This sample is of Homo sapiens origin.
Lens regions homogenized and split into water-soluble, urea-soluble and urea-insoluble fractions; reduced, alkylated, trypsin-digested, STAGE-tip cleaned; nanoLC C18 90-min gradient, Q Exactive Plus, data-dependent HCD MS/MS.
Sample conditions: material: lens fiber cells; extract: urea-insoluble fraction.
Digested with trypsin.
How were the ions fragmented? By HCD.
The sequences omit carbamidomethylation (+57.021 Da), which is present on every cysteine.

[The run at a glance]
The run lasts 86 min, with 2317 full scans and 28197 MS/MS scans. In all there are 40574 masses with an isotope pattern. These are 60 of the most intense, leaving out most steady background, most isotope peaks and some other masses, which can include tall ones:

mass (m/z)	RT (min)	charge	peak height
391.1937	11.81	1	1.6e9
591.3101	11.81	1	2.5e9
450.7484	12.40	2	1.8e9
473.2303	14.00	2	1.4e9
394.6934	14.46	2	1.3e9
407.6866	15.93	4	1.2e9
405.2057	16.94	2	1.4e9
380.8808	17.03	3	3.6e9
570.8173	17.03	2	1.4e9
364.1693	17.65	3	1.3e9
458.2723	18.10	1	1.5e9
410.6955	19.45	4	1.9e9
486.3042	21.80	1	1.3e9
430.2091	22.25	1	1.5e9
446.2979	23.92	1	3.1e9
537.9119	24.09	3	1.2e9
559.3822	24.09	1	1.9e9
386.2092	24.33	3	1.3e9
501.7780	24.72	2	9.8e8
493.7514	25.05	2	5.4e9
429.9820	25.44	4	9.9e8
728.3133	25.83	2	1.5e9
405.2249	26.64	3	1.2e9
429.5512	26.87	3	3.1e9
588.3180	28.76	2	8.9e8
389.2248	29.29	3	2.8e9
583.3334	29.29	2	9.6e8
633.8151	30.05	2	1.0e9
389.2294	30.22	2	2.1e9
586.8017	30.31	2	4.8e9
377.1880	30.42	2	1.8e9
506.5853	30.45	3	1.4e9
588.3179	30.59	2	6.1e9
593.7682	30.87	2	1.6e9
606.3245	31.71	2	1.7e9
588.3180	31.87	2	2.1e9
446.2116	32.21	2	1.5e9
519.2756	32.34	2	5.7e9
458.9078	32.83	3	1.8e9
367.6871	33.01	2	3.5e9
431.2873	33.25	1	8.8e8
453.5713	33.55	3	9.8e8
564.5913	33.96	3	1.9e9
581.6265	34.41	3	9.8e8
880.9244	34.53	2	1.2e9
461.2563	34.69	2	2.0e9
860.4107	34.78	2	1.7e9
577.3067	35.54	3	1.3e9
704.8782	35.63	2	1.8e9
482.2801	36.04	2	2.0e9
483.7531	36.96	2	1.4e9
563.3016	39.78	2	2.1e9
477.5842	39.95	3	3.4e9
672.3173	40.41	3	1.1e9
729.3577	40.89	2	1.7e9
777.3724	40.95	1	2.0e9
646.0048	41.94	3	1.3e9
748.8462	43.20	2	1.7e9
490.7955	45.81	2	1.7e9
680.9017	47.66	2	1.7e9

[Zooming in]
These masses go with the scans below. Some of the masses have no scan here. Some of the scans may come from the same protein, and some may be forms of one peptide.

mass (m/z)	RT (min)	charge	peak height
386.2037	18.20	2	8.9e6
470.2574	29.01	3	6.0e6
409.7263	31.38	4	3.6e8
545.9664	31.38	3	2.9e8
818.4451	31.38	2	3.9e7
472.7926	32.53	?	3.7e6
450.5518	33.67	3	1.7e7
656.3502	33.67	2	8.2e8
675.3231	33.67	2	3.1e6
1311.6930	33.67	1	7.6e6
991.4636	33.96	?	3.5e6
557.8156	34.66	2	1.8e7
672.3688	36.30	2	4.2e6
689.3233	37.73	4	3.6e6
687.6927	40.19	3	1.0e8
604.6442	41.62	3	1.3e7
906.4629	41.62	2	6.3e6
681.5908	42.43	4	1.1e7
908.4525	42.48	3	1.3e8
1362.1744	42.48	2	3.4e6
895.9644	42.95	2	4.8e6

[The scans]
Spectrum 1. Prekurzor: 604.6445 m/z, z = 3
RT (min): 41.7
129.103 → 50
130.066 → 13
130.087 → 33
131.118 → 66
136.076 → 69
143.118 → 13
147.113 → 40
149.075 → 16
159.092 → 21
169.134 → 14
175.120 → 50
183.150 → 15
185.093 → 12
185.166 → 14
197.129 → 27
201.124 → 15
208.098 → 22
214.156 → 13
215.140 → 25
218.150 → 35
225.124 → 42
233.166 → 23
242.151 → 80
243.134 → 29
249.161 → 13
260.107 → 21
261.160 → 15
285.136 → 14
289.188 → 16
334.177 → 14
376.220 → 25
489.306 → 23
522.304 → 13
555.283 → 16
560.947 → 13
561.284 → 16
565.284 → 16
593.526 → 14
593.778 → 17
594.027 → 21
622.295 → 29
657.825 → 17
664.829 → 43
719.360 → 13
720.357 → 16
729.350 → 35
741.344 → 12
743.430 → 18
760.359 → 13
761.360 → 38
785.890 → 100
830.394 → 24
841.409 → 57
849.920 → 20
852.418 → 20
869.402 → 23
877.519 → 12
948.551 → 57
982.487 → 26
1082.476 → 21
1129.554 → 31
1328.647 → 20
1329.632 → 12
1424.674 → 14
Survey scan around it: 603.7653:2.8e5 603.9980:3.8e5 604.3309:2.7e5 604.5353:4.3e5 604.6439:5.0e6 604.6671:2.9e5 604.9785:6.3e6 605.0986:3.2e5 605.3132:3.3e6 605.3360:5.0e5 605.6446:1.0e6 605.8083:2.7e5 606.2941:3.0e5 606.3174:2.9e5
Leading candidate: LQLEAQFLQDDISAAK with a sodium ion in place of a proton (+21.982 Da); the site is not settled [good, 90%]
From: Filensin (BFSP1, Q12934)
Fragment matches: y1-H2O (129.103), y1-NH3 (130.087), y1 (147.113), y2-NH3 (201.124), a2 (214.156), internal LE-CO (215.140), y2 (218.150), b2-NH3 (225.124), internal FL-CO (233.166), b2 (242.151), internal LE (243.134), internal FL (261.160), y3 (289.188), y4 (376.220), y5 (489.306), y10++ (565.284), y12++ (664.829), y13++ (729.350), y7 (741.344), y14++ (785.890), y15-NH3++ (841.409), y15++ (849.920), y8 (869.402), y9 (982.487), y10 (1129.554), y12 (1328.647)

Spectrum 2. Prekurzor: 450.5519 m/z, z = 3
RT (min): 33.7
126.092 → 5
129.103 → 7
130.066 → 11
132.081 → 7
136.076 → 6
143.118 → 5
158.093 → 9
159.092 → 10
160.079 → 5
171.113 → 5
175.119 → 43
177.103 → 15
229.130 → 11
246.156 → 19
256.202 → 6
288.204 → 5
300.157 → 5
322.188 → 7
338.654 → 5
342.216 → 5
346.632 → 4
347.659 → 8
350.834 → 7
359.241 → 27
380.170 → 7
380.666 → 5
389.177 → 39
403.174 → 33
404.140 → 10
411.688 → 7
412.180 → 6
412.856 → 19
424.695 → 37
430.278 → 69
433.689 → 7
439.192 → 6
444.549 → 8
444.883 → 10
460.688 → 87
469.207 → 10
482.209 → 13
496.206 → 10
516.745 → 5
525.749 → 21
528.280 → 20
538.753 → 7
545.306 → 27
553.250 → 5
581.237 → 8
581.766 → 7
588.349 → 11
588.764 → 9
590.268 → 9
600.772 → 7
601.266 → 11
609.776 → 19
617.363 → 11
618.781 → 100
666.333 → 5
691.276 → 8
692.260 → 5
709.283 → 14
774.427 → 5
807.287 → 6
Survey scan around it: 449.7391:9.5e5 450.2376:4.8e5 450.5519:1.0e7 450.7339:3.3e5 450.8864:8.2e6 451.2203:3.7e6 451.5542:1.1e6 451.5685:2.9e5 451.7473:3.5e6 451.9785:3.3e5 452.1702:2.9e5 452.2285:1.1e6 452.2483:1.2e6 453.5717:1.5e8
Leading candidate: LGELAGPEDALAR + a calcium ion in place of two protons (+37.947 Da) (site open) [good, 90%]
From: Filensin (BFSP1, Q12934)
Fragment matches: a2 (143.118), y1-NH3 (158.093), b2 (171.113), y1 (175.119), y2-NH3 (229.130), y2 (246.156), b3 (300.157), y3-NH3 (342.216), y10+++ (350.834), y3 (359.241), y12+++ (412.856), y4 (430.278), y8++ (433.689), precursor-H2O+++ (444.549), precursor-H2O+++ isotope (444.883), y9++ (469.207), y10-H2O++ (516.745), y10++ (525.749), y5-NH3 (528.280), y5 (545.306), y11++ (590.268), y12-H2O++ (609.776), y12++ (618.781)

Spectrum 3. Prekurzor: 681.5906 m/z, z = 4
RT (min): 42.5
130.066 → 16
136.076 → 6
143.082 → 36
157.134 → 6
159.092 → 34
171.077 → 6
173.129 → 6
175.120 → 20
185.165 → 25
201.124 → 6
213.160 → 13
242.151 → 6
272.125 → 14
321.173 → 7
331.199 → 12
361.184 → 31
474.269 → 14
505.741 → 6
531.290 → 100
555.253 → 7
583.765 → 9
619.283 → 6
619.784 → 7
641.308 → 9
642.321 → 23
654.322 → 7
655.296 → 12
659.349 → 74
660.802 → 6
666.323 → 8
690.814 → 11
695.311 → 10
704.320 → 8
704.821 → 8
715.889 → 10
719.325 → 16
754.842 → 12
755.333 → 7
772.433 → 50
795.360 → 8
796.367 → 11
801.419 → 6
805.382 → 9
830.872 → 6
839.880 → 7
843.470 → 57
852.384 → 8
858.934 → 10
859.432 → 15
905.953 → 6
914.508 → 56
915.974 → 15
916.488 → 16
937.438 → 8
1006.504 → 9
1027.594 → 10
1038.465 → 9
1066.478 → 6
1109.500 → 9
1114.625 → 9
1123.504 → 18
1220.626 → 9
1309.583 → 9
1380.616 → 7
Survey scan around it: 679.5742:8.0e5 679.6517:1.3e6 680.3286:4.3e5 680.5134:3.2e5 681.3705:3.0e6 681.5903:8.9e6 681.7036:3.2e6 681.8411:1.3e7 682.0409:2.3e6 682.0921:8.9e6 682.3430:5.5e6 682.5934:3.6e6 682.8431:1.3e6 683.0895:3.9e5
Leading candidate: AAEPERPADEGWAGATSLAALQGLGER [firm, 99%]
From: Filensin (BFSP1, Q12934)
Fragment matches: b2 (143.082), imm(W) (159.092), internal SL-CO (173.129), y1 (175.120), internal SL (201.124), internal LQ (242.151), b3 (272.125), y6-H2O++ (321.173), y3 (361.184), y4 (474.269), y5 (531.290), y6-NH3 (642.321), b6 (654.322), b12++ (655.296), y6 (659.349), internal PERPAD (666.323), b13++ (690.814), b14++ (719.325), b15++ (754.842), y7 (772.433), b16-H2O++ (796.367), b8-NH3 (805.382), b17-H2O++ (839.880), y8 (843.470), y9 (914.508), b9 (937.438), y10 (1027.594), b10 (1066.478), y11 (1114.625), b11 (1123.504), b12 (1309.583), b13 (1380.616)

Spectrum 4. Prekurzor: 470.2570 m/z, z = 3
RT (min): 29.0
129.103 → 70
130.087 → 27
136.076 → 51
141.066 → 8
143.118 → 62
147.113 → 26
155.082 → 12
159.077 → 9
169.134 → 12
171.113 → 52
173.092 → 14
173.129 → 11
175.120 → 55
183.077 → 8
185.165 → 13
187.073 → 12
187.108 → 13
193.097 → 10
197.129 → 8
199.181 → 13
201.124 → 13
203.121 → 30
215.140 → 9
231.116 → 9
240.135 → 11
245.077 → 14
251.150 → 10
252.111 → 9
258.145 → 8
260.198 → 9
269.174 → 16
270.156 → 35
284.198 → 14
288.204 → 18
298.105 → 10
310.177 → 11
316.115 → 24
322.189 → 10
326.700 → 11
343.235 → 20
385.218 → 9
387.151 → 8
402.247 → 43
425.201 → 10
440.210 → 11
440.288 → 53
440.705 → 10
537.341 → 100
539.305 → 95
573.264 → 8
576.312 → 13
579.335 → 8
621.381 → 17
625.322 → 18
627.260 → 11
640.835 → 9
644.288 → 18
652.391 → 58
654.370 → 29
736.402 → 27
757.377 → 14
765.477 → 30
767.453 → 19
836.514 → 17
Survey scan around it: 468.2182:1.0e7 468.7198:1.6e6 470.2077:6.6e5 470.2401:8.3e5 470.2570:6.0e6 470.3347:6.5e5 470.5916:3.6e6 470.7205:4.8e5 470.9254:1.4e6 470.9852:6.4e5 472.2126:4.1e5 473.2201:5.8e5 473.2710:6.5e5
Leading candidate: KEADEALLHNLR [firm, 99%]
From: Filensin (BFSP1, Q12934)
Fragment matches: y1 (175.120), b2-H2O (240.135), b2 (258.145), y4++ (270.156), y2 (288.204), internal EAD-H2O (298.105), internal EAD (316.115), y5++ (326.700), y3-NH3 (385.218), internal ADEA (387.151), y3 (402.247), y4 (539.305), y10++ (576.312), b6-NH3 (627.260), y11++ (640.835), b6 (644.288), y5 (652.391), b7 (757.377), y6 (765.477), y7 (836.514)

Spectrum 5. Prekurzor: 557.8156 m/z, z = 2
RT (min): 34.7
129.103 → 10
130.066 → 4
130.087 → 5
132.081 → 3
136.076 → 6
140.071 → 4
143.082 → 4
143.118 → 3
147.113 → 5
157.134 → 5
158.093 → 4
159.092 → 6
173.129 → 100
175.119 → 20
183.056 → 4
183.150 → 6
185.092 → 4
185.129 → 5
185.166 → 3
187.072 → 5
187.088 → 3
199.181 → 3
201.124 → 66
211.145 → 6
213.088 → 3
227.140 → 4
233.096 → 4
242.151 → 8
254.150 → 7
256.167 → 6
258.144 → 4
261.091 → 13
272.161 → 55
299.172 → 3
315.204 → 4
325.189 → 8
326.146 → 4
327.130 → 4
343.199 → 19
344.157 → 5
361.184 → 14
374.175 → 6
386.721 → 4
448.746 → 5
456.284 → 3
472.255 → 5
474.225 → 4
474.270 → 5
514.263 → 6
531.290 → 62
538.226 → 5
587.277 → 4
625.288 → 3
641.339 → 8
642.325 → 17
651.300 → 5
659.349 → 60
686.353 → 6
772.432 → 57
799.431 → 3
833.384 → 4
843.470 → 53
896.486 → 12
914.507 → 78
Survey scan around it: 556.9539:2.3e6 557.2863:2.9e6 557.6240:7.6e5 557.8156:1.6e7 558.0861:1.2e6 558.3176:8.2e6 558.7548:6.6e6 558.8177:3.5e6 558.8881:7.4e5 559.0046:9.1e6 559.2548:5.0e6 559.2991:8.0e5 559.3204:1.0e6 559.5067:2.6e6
Compared with scan 3, the neutral mass is about 1608.72 Da lighter. Recurring here: that scan's y1, y3, y4, y5, y6, y7, y8 and y9.
Leading candidate: SLAALQGLGER [firm, 99%]
From: Filensin (BFSP1, Q12934)
Fragment matches: internal AA (143.082), internal LA-CO (157.134), y1-NH3 (158.093), a2 (173.129), y1 (175.119), internal LA (185.129), internal GE (187.072), b2 (201.124), internal LQ (242.151), b3-H2O (254.150), internal LAA (256.167), b3 (272.161), internal LQG (299.172), a4 (315.204), b4-H2O (325.189), b4 (343.199), y3-NH3 (344.157), y3 (361.184), y7++ (386.721), b5 (456.284), y4 (474.270), y5-NH3 (514.263), y5 (531.290), y6-H2O (641.339), y6-NH3 (642.325), y6 (659.349), y7 (772.432), y8 (843.470), y9 (914.507)

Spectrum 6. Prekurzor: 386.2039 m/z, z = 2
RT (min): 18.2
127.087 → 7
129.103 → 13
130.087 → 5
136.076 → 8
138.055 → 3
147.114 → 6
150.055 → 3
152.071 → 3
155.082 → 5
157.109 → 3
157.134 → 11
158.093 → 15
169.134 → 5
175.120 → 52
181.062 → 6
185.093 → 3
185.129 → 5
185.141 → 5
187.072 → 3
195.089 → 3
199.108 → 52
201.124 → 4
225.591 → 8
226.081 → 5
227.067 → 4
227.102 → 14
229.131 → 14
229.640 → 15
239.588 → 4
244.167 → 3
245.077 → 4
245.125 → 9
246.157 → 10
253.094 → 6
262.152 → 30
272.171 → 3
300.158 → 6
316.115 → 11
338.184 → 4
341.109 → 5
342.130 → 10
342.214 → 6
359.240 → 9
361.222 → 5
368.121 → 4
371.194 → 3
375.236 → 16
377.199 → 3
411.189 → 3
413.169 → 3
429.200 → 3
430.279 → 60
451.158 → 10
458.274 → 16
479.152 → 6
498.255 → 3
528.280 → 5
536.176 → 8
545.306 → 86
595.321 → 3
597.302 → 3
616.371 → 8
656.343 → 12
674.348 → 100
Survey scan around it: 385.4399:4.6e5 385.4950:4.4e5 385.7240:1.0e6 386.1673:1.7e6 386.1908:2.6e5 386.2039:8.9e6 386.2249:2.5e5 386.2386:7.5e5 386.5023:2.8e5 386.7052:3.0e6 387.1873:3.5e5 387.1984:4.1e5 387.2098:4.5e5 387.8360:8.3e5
Relative to scan 2, this peptide measures about 578.24 Da lighter. Recurring here: scan 2's y1, y2, y3, y4 and y5.
Leading candidate: PEDALAR [firm, 99%]
From: Filensin (BFSP1, Q12934)
Fragment matches: y1-H2O (157.109), internal AL-CO (157.134), y1-NH3 (158.093), y1 (175.120), internal AL (185.129), internal DA (187.072), a2 (199.108), internal ED-H2O (227.067), b2 (227.102), y2-NH3 (229.131), internal ED (245.077), y2 (246.157), internal DAL (300.158), internal EDA (316.115), b3 (342.130), y3-NH3 (342.214), y3 (359.240), internal DALA (371.194), precursor-H2O++ (377.199), b4 (413.169), internal EDAL (429.200), y4 (430.279), y5-NH3 (528.280), y5 (545.306), y6-H2O (656.343), y6 (674.348)

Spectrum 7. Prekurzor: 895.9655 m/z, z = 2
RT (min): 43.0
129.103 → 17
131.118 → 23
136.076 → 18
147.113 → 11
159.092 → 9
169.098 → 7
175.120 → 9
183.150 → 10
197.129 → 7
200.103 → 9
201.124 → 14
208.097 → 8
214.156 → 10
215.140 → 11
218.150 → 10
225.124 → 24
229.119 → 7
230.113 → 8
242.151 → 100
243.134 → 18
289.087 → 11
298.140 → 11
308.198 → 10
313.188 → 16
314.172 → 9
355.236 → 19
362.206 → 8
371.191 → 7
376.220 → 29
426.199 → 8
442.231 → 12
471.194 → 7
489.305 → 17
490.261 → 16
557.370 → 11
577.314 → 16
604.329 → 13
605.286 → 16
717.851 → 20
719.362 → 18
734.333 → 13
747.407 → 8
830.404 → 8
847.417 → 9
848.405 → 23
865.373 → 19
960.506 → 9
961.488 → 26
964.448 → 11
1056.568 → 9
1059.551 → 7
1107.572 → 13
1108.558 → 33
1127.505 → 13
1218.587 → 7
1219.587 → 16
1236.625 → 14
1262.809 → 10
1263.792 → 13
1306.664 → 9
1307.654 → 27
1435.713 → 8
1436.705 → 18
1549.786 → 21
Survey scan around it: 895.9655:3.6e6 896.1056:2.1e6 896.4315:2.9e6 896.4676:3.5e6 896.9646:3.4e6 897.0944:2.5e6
Against scan 1, the neutral mass is about 21.00 Da lighter. The peaks in common include that scan's b2, y1, y2, y4 and y5. Moved by the same mass: scan 1's y8 to 848.405, y9 to 961.488, y10 to 1108.558, y12 to 1307.654.
Leading candidate: LQLEAQFLQ[Deamidated]DDISAAK [fair, 80%]; else LQLEAQ[Deamidated]FLQDDISAAK [speculative, 15%]
The site of the modification is ambiguous.
From: Filensin (BFSP1, Q12934)
Fragment matches under the best match: y1-H2O (129.103), y1 (147.113), internal AQ (200.103), y2-NH3 (201.124), a2 (214.156), internal LE-CO (215.140), y2 (218.150), b2-NH3 (225.124), internal DI (229.119), internal SAA (230.113), b2 (242.151), internal LE (243.134), internal LEA (314.172), b3 (355.236), y4 (376.220), internal QLEA (442.231), y5 (489.305), y6 (604.329), y7 (719.362), y8 (848.405), y9 (961.488), y10 (1108.558), y11-NH3 (1219.587), y11 (1236.625), y12 (1307.654), y13 (1436.705), y14 (1549.786)

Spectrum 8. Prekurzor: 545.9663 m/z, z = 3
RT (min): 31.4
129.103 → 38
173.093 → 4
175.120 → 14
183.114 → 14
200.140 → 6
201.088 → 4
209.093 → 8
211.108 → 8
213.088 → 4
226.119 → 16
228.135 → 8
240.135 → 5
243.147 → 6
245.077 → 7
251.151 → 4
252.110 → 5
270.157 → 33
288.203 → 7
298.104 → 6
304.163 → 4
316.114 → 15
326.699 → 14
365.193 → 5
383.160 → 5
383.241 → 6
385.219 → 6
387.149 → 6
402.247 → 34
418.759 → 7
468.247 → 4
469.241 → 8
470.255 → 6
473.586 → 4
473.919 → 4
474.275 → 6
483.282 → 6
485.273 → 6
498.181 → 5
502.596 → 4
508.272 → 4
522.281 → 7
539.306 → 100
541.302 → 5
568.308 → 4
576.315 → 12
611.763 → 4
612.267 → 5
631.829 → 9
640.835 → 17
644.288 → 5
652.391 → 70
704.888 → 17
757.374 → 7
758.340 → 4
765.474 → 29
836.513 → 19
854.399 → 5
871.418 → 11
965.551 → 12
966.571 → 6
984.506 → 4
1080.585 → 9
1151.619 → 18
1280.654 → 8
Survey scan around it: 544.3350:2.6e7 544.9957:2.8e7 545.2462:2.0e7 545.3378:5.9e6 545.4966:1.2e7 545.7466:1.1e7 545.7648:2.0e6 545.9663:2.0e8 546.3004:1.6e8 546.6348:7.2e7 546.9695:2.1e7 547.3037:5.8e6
Compared with scan 4, the neutral mass is about 227.13 Da heavier. Shared peaks include that scan's y4, y4++, y5, y5++, y6, y7, y10++ and y11++. Moved by the same mass: scan 4's b2 to 485.273 (b4 here), b6 to 871.418 (b8 here), b7 to 984.506 (b9 here).
Leading candidate: LNKEADEALLHNLR [firm, 99%]
From: Filensin (BFSP1, Q12934)
Fragment matches: internal EA-CO (173.093), y1 (175.120), a2 (200.140), internal EA (201.088), b2-NH3 (211.108), b2 (228.135), internal NK (243.147), internal DE (245.077), internal LH (251.151), internal HN (252.110), y4++ (270.157), y2 (288.203), internal EAD-H2O (298.104), internal EAD (316.114), y5++ (326.699), internal LHN (365.193), y6++ (383.241), y3-NH3 (385.219), internal ADEA (387.149), y3 (402.247), y7++ (418.759), b4-NH3 (468.247), y12+++ (470.255), y8-H2O++ (474.275), y8++ (483.282), b4 (485.273), y13+++ (508.272), y4-NH3 (522.281), y4 (539.306), y10++ (576.315), y11-H2O++ (631.829), y11++ (640.835), y5 (652.391), y12++ (704.888), y6 (765.474), y7 (836.513), b8-NH3 (854.399), b8 (871.418), y8 (965.551), b9 (984.506), y9 (1080.585), y10 (1151.619), y11 (1280.654)

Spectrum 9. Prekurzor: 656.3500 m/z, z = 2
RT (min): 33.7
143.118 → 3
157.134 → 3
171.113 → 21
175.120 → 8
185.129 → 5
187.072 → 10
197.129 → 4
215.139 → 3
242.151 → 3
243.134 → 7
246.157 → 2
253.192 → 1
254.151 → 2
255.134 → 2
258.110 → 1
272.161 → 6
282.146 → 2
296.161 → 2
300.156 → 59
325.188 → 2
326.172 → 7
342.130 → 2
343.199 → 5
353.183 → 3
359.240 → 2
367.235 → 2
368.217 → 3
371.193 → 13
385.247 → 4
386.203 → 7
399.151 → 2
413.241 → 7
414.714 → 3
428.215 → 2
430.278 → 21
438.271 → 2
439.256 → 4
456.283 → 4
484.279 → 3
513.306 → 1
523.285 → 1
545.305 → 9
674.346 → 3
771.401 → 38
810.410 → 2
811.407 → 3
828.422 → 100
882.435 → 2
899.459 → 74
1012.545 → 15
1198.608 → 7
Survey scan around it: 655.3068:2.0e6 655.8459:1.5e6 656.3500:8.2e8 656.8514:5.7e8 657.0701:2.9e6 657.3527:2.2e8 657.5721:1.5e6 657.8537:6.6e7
Relative to scan 2, the neutral mass is about 37.95 Da lighter. Shared peaks include that scan's b2, b3, y1, y2, y3, y4 and y5. Moved by the same mass, divided by the ion's charge: that scan's y8++ to 414.714.
Leading candidate: LGELAGPEDALAR [firm, 99%]
From: Filensin (BFSP1, Q12934)
Fragment matches: a2 (143.118), internal LA-CO (157.134), b2 (171.113), y1 (175.120), internal LA (185.129), internal GE (187.072), internal EL-CO (215.139), internal LAG (242.151), internal EL (243.134), y2 (246.157), a3 (272.161), b3-H2O (282.146), b3 (300.156), internal PED (342.130), y3 (359.240), internal GELA (371.193), a4 (385.247), y7++ (386.203), internal GPED (399.151), b4 (413.241), y8++ (414.714), y4 (430.278), a5 (456.283), b5 (484.279), b6-H2O (523.285), y5 (545.305), y6 (674.346), y7 (771.401), y8-H2O (810.410), y8 (828.422), y9 (899.459), y10 (1012.545), y12 (1198.608)

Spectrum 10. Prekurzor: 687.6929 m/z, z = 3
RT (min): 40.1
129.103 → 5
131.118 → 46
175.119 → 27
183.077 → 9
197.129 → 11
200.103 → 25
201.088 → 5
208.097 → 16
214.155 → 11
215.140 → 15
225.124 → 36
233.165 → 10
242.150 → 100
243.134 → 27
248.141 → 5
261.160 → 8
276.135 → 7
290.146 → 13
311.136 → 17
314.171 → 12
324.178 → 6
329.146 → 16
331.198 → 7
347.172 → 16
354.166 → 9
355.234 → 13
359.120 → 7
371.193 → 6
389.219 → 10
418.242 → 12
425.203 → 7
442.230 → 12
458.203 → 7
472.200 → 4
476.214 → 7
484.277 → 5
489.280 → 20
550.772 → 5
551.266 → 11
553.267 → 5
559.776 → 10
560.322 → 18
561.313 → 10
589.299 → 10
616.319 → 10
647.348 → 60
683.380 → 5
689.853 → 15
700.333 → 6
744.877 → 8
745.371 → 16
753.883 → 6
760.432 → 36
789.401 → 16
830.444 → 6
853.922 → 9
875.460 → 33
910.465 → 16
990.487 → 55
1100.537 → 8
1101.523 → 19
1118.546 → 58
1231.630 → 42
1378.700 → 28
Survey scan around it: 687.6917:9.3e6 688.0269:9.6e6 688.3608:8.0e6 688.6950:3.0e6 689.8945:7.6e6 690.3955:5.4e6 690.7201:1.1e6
Compared with scan 1, this peptide measures about 249.15 Da heavier. Shared peaks include that scan's b2. Moved by the same mass, divided by the ion's charge: that scan's y7 to 990.487 (y9 here), y8 to 1118.546 (y10 here), y9 to 1231.630 (y11 here), y10 to 1378.700 (y12 here), y10++ to 689.853 (y12++ here).
Leading candidate: LQLEAQFLQDDISAAKDR [firm, 99%]
From: Filensin (BFSP1, Q12934)
Fragment matches: y1 (175.119), internal EA-H2O (183.077), internal AQ (200.103), internal EA (201.088), a2 (214.155), internal LE-CO (215.140), b2-NH3 (225.124), internal FL-CO (233.165), b2 (242.150), internal LE (243.134), internal QF-CO (248.141), internal FL (261.160), internal QF (276.135), y2 (290.146), internal EAQ-H2O (311.136), internal LEA (314.171), y6++ (324.178), internal EAQ (329.146), internal AQF (347.172), b3 (355.234), internal QDD (359.120), internal QLE (371.193), internal QFL (389.219), y3 (418.242), internal QLEA (442.230), internal EAQF (476.214), b4 (484.277), y4 (489.280), y10-H2O++ (550.772), y10-NH3++ (551.266), y10++ (559.776), y5 (560.322), y11++ (616.319), y6 (647.348), b6 (683.380), y12++ (689.853), y13-H2O++ (744.877), y13-NH3++ (745.371), y13++ (753.883), y7 (760.432), y14++ (789.401), b7 (830.444), y15++ (853.922), y8 (875.460), y16++ (910.465), y9 (990.487), y10-H2O (1100.537), y10-NH3 (1101.523), y10 (1118.546), y11 (1231.630), y12 (1378.700)

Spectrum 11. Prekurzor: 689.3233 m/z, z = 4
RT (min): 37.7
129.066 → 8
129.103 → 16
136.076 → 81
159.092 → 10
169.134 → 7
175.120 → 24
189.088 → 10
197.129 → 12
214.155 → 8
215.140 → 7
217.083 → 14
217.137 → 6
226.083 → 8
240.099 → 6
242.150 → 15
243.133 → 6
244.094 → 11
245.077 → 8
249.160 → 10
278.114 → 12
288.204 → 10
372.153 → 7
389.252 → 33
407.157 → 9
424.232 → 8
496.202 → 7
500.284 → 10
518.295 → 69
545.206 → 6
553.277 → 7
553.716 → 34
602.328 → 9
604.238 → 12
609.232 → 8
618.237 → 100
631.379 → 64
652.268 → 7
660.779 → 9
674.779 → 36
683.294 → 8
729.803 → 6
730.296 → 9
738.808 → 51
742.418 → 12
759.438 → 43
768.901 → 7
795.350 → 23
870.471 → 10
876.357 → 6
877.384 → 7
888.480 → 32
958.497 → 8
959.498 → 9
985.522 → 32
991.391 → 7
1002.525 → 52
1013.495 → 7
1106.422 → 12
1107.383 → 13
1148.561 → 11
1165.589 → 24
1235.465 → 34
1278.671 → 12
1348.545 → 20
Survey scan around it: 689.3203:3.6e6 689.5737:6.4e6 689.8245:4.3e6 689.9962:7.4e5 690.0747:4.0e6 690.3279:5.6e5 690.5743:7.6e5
Leading candidate: KSAHECYDDEIQLYNEQIETLR [firm, 99%]
From: Filensin (BFSP1, Q12934)
Fragment matches: imm(Y) (136.076), y1 (175.120), internal TL-H2O (197.129), internal IQ-CO (214.155), internal TL (215.140), internal DE-CO (217.083), internal NE-H2O (226.083), internal IQ (242.150), internal EI (243.133), internal NE (244.094), internal DE (245.077), internal YN (278.114), y2 (288.204), internal NEQ (372.153), y3 (389.252), internal YNE (407.157), b4 (424.232), b8++ (496.202), y4-H2O (500.284), y4 (518.295), b9-NH3++ (545.206), b5 (553.277), b9++ (553.716), b10-H2O++ (609.232), b10++ (618.237), y5 (631.379), b11++ (674.779), b12-H2O++ (729.803), b12-NH3++ (730.296), b12++ (738.808), y6 (759.438), b13++ (795.350), y7-H2O (870.471), y7 (888.480), b8 (991.391), y8 (1002.525), b9 (1106.422), y9-NH3 (1148.561), y9 (1165.589), b10 (1235.465), y10 (1278.671), b11 (1348.545)

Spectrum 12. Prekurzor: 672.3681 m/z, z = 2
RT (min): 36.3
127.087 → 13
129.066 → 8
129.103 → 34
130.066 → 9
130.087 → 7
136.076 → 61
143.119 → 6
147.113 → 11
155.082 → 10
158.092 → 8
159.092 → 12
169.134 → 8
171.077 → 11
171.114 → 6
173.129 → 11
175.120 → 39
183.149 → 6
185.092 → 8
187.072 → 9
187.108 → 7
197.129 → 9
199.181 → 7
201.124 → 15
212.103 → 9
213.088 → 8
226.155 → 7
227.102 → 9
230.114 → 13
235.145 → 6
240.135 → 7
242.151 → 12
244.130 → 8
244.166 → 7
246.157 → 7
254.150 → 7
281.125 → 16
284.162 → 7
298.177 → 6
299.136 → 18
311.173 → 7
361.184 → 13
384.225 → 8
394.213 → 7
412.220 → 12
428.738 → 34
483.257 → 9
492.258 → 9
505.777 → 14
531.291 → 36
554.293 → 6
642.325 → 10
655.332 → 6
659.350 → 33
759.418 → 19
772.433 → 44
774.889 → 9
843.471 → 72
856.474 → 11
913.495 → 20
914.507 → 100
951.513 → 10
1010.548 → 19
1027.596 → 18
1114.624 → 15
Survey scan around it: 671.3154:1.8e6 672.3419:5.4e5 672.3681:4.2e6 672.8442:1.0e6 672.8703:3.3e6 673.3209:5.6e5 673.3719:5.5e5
Against scan 5, this peptide measures about 229.11 Da heavier. Recurring here: that scan's y1, y3, y5, y6, y7, y8 and y9.
Leading candidate: GATSLAALQGLGER [firm, 99%]
From: Filensin (BFSP1, Q12934)
Fragment matches: b2 (129.066), internal GL-CO (143.119), y1-NH3 (158.092), internal GL (171.114), internal SL-CO (173.129), y1 (175.120), internal GE (187.072), internal SL (201.124), b3-H2O (212.103), b3 (230.114), internal LQ (242.151), b4-H2O (299.136), y3 (361.184), internal AALQ (384.225), b5-H2O (412.220), b6-H2O (483.257), y5 (531.291), b7-H2O (554.293), y6-NH3 (642.325), y6 (659.350), y7 (772.433), y8 (843.471), y9 (914.507), y10 (1027.596), y11 (1114.624)

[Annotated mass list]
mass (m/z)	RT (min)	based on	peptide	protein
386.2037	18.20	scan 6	PEDALAR	BFSP1
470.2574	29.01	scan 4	KEADEALLHNLR	BFSP1
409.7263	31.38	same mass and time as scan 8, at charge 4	LNKEADEALLHNLR	BFSP1
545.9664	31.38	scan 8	LNKEADEALLHNLR	BFSP1
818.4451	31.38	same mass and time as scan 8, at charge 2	LNKEADEALLHNLR	BFSP1
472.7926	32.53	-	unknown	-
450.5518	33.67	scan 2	LGELAGPEDALAR + a calcium ion in place of two protons (+37.947 Da) (site open)	BFSP1
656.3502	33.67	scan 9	LGELAGPEDALAR	BFSP1
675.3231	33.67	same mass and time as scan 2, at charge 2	LGELAGPEDALAR with a calcium ion in place of two protons (+37.947 Da) (unlocalised)	BFSP1
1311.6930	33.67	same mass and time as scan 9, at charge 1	LGELAGPEDALAR	BFSP1
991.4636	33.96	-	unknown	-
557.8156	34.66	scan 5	SLAALQGLGER	BFSP1
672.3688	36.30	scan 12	GATSLAALQGLGER	BFSP1
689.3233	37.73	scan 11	KSAHECYDDEIQLYNEQIETLR	BFSP1
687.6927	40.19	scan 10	LQLEAQFLQDDISAAKDR	BFSP1
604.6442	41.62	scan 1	LQLEAQFLQDDISAAK and a sodium ion in place of a proton (+21.982 Da), position not fixed by the fragments	BFSP1
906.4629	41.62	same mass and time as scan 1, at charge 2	LQLEAQFLQDDISAAK + a sodium ion in place of a proton (+21.982 Da) (site open)	BFSP1
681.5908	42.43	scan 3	AAEPERPADEGWAGATSLAALQGLGER	BFSP1
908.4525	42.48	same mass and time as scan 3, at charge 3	AAEPERPADEGWAGATSLAALQGLGER	BFSP1
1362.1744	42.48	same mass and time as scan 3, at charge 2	AAEPERPADEGWAGATSLAALQGLGER	BFSP1
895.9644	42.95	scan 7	LQLEAQFLQ[Deamidated]DDISAAK (site uncertain)	BFSP1

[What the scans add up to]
- Scans 1, 2, 3, 4, 5, 6, 7, 8, 9, 10, 11 and 12: 10 peptides of Filensin (BFSP1, Q12934). These scans cover residues 24-50, 78-90, 144-175 and 254-275 of its 665 residues.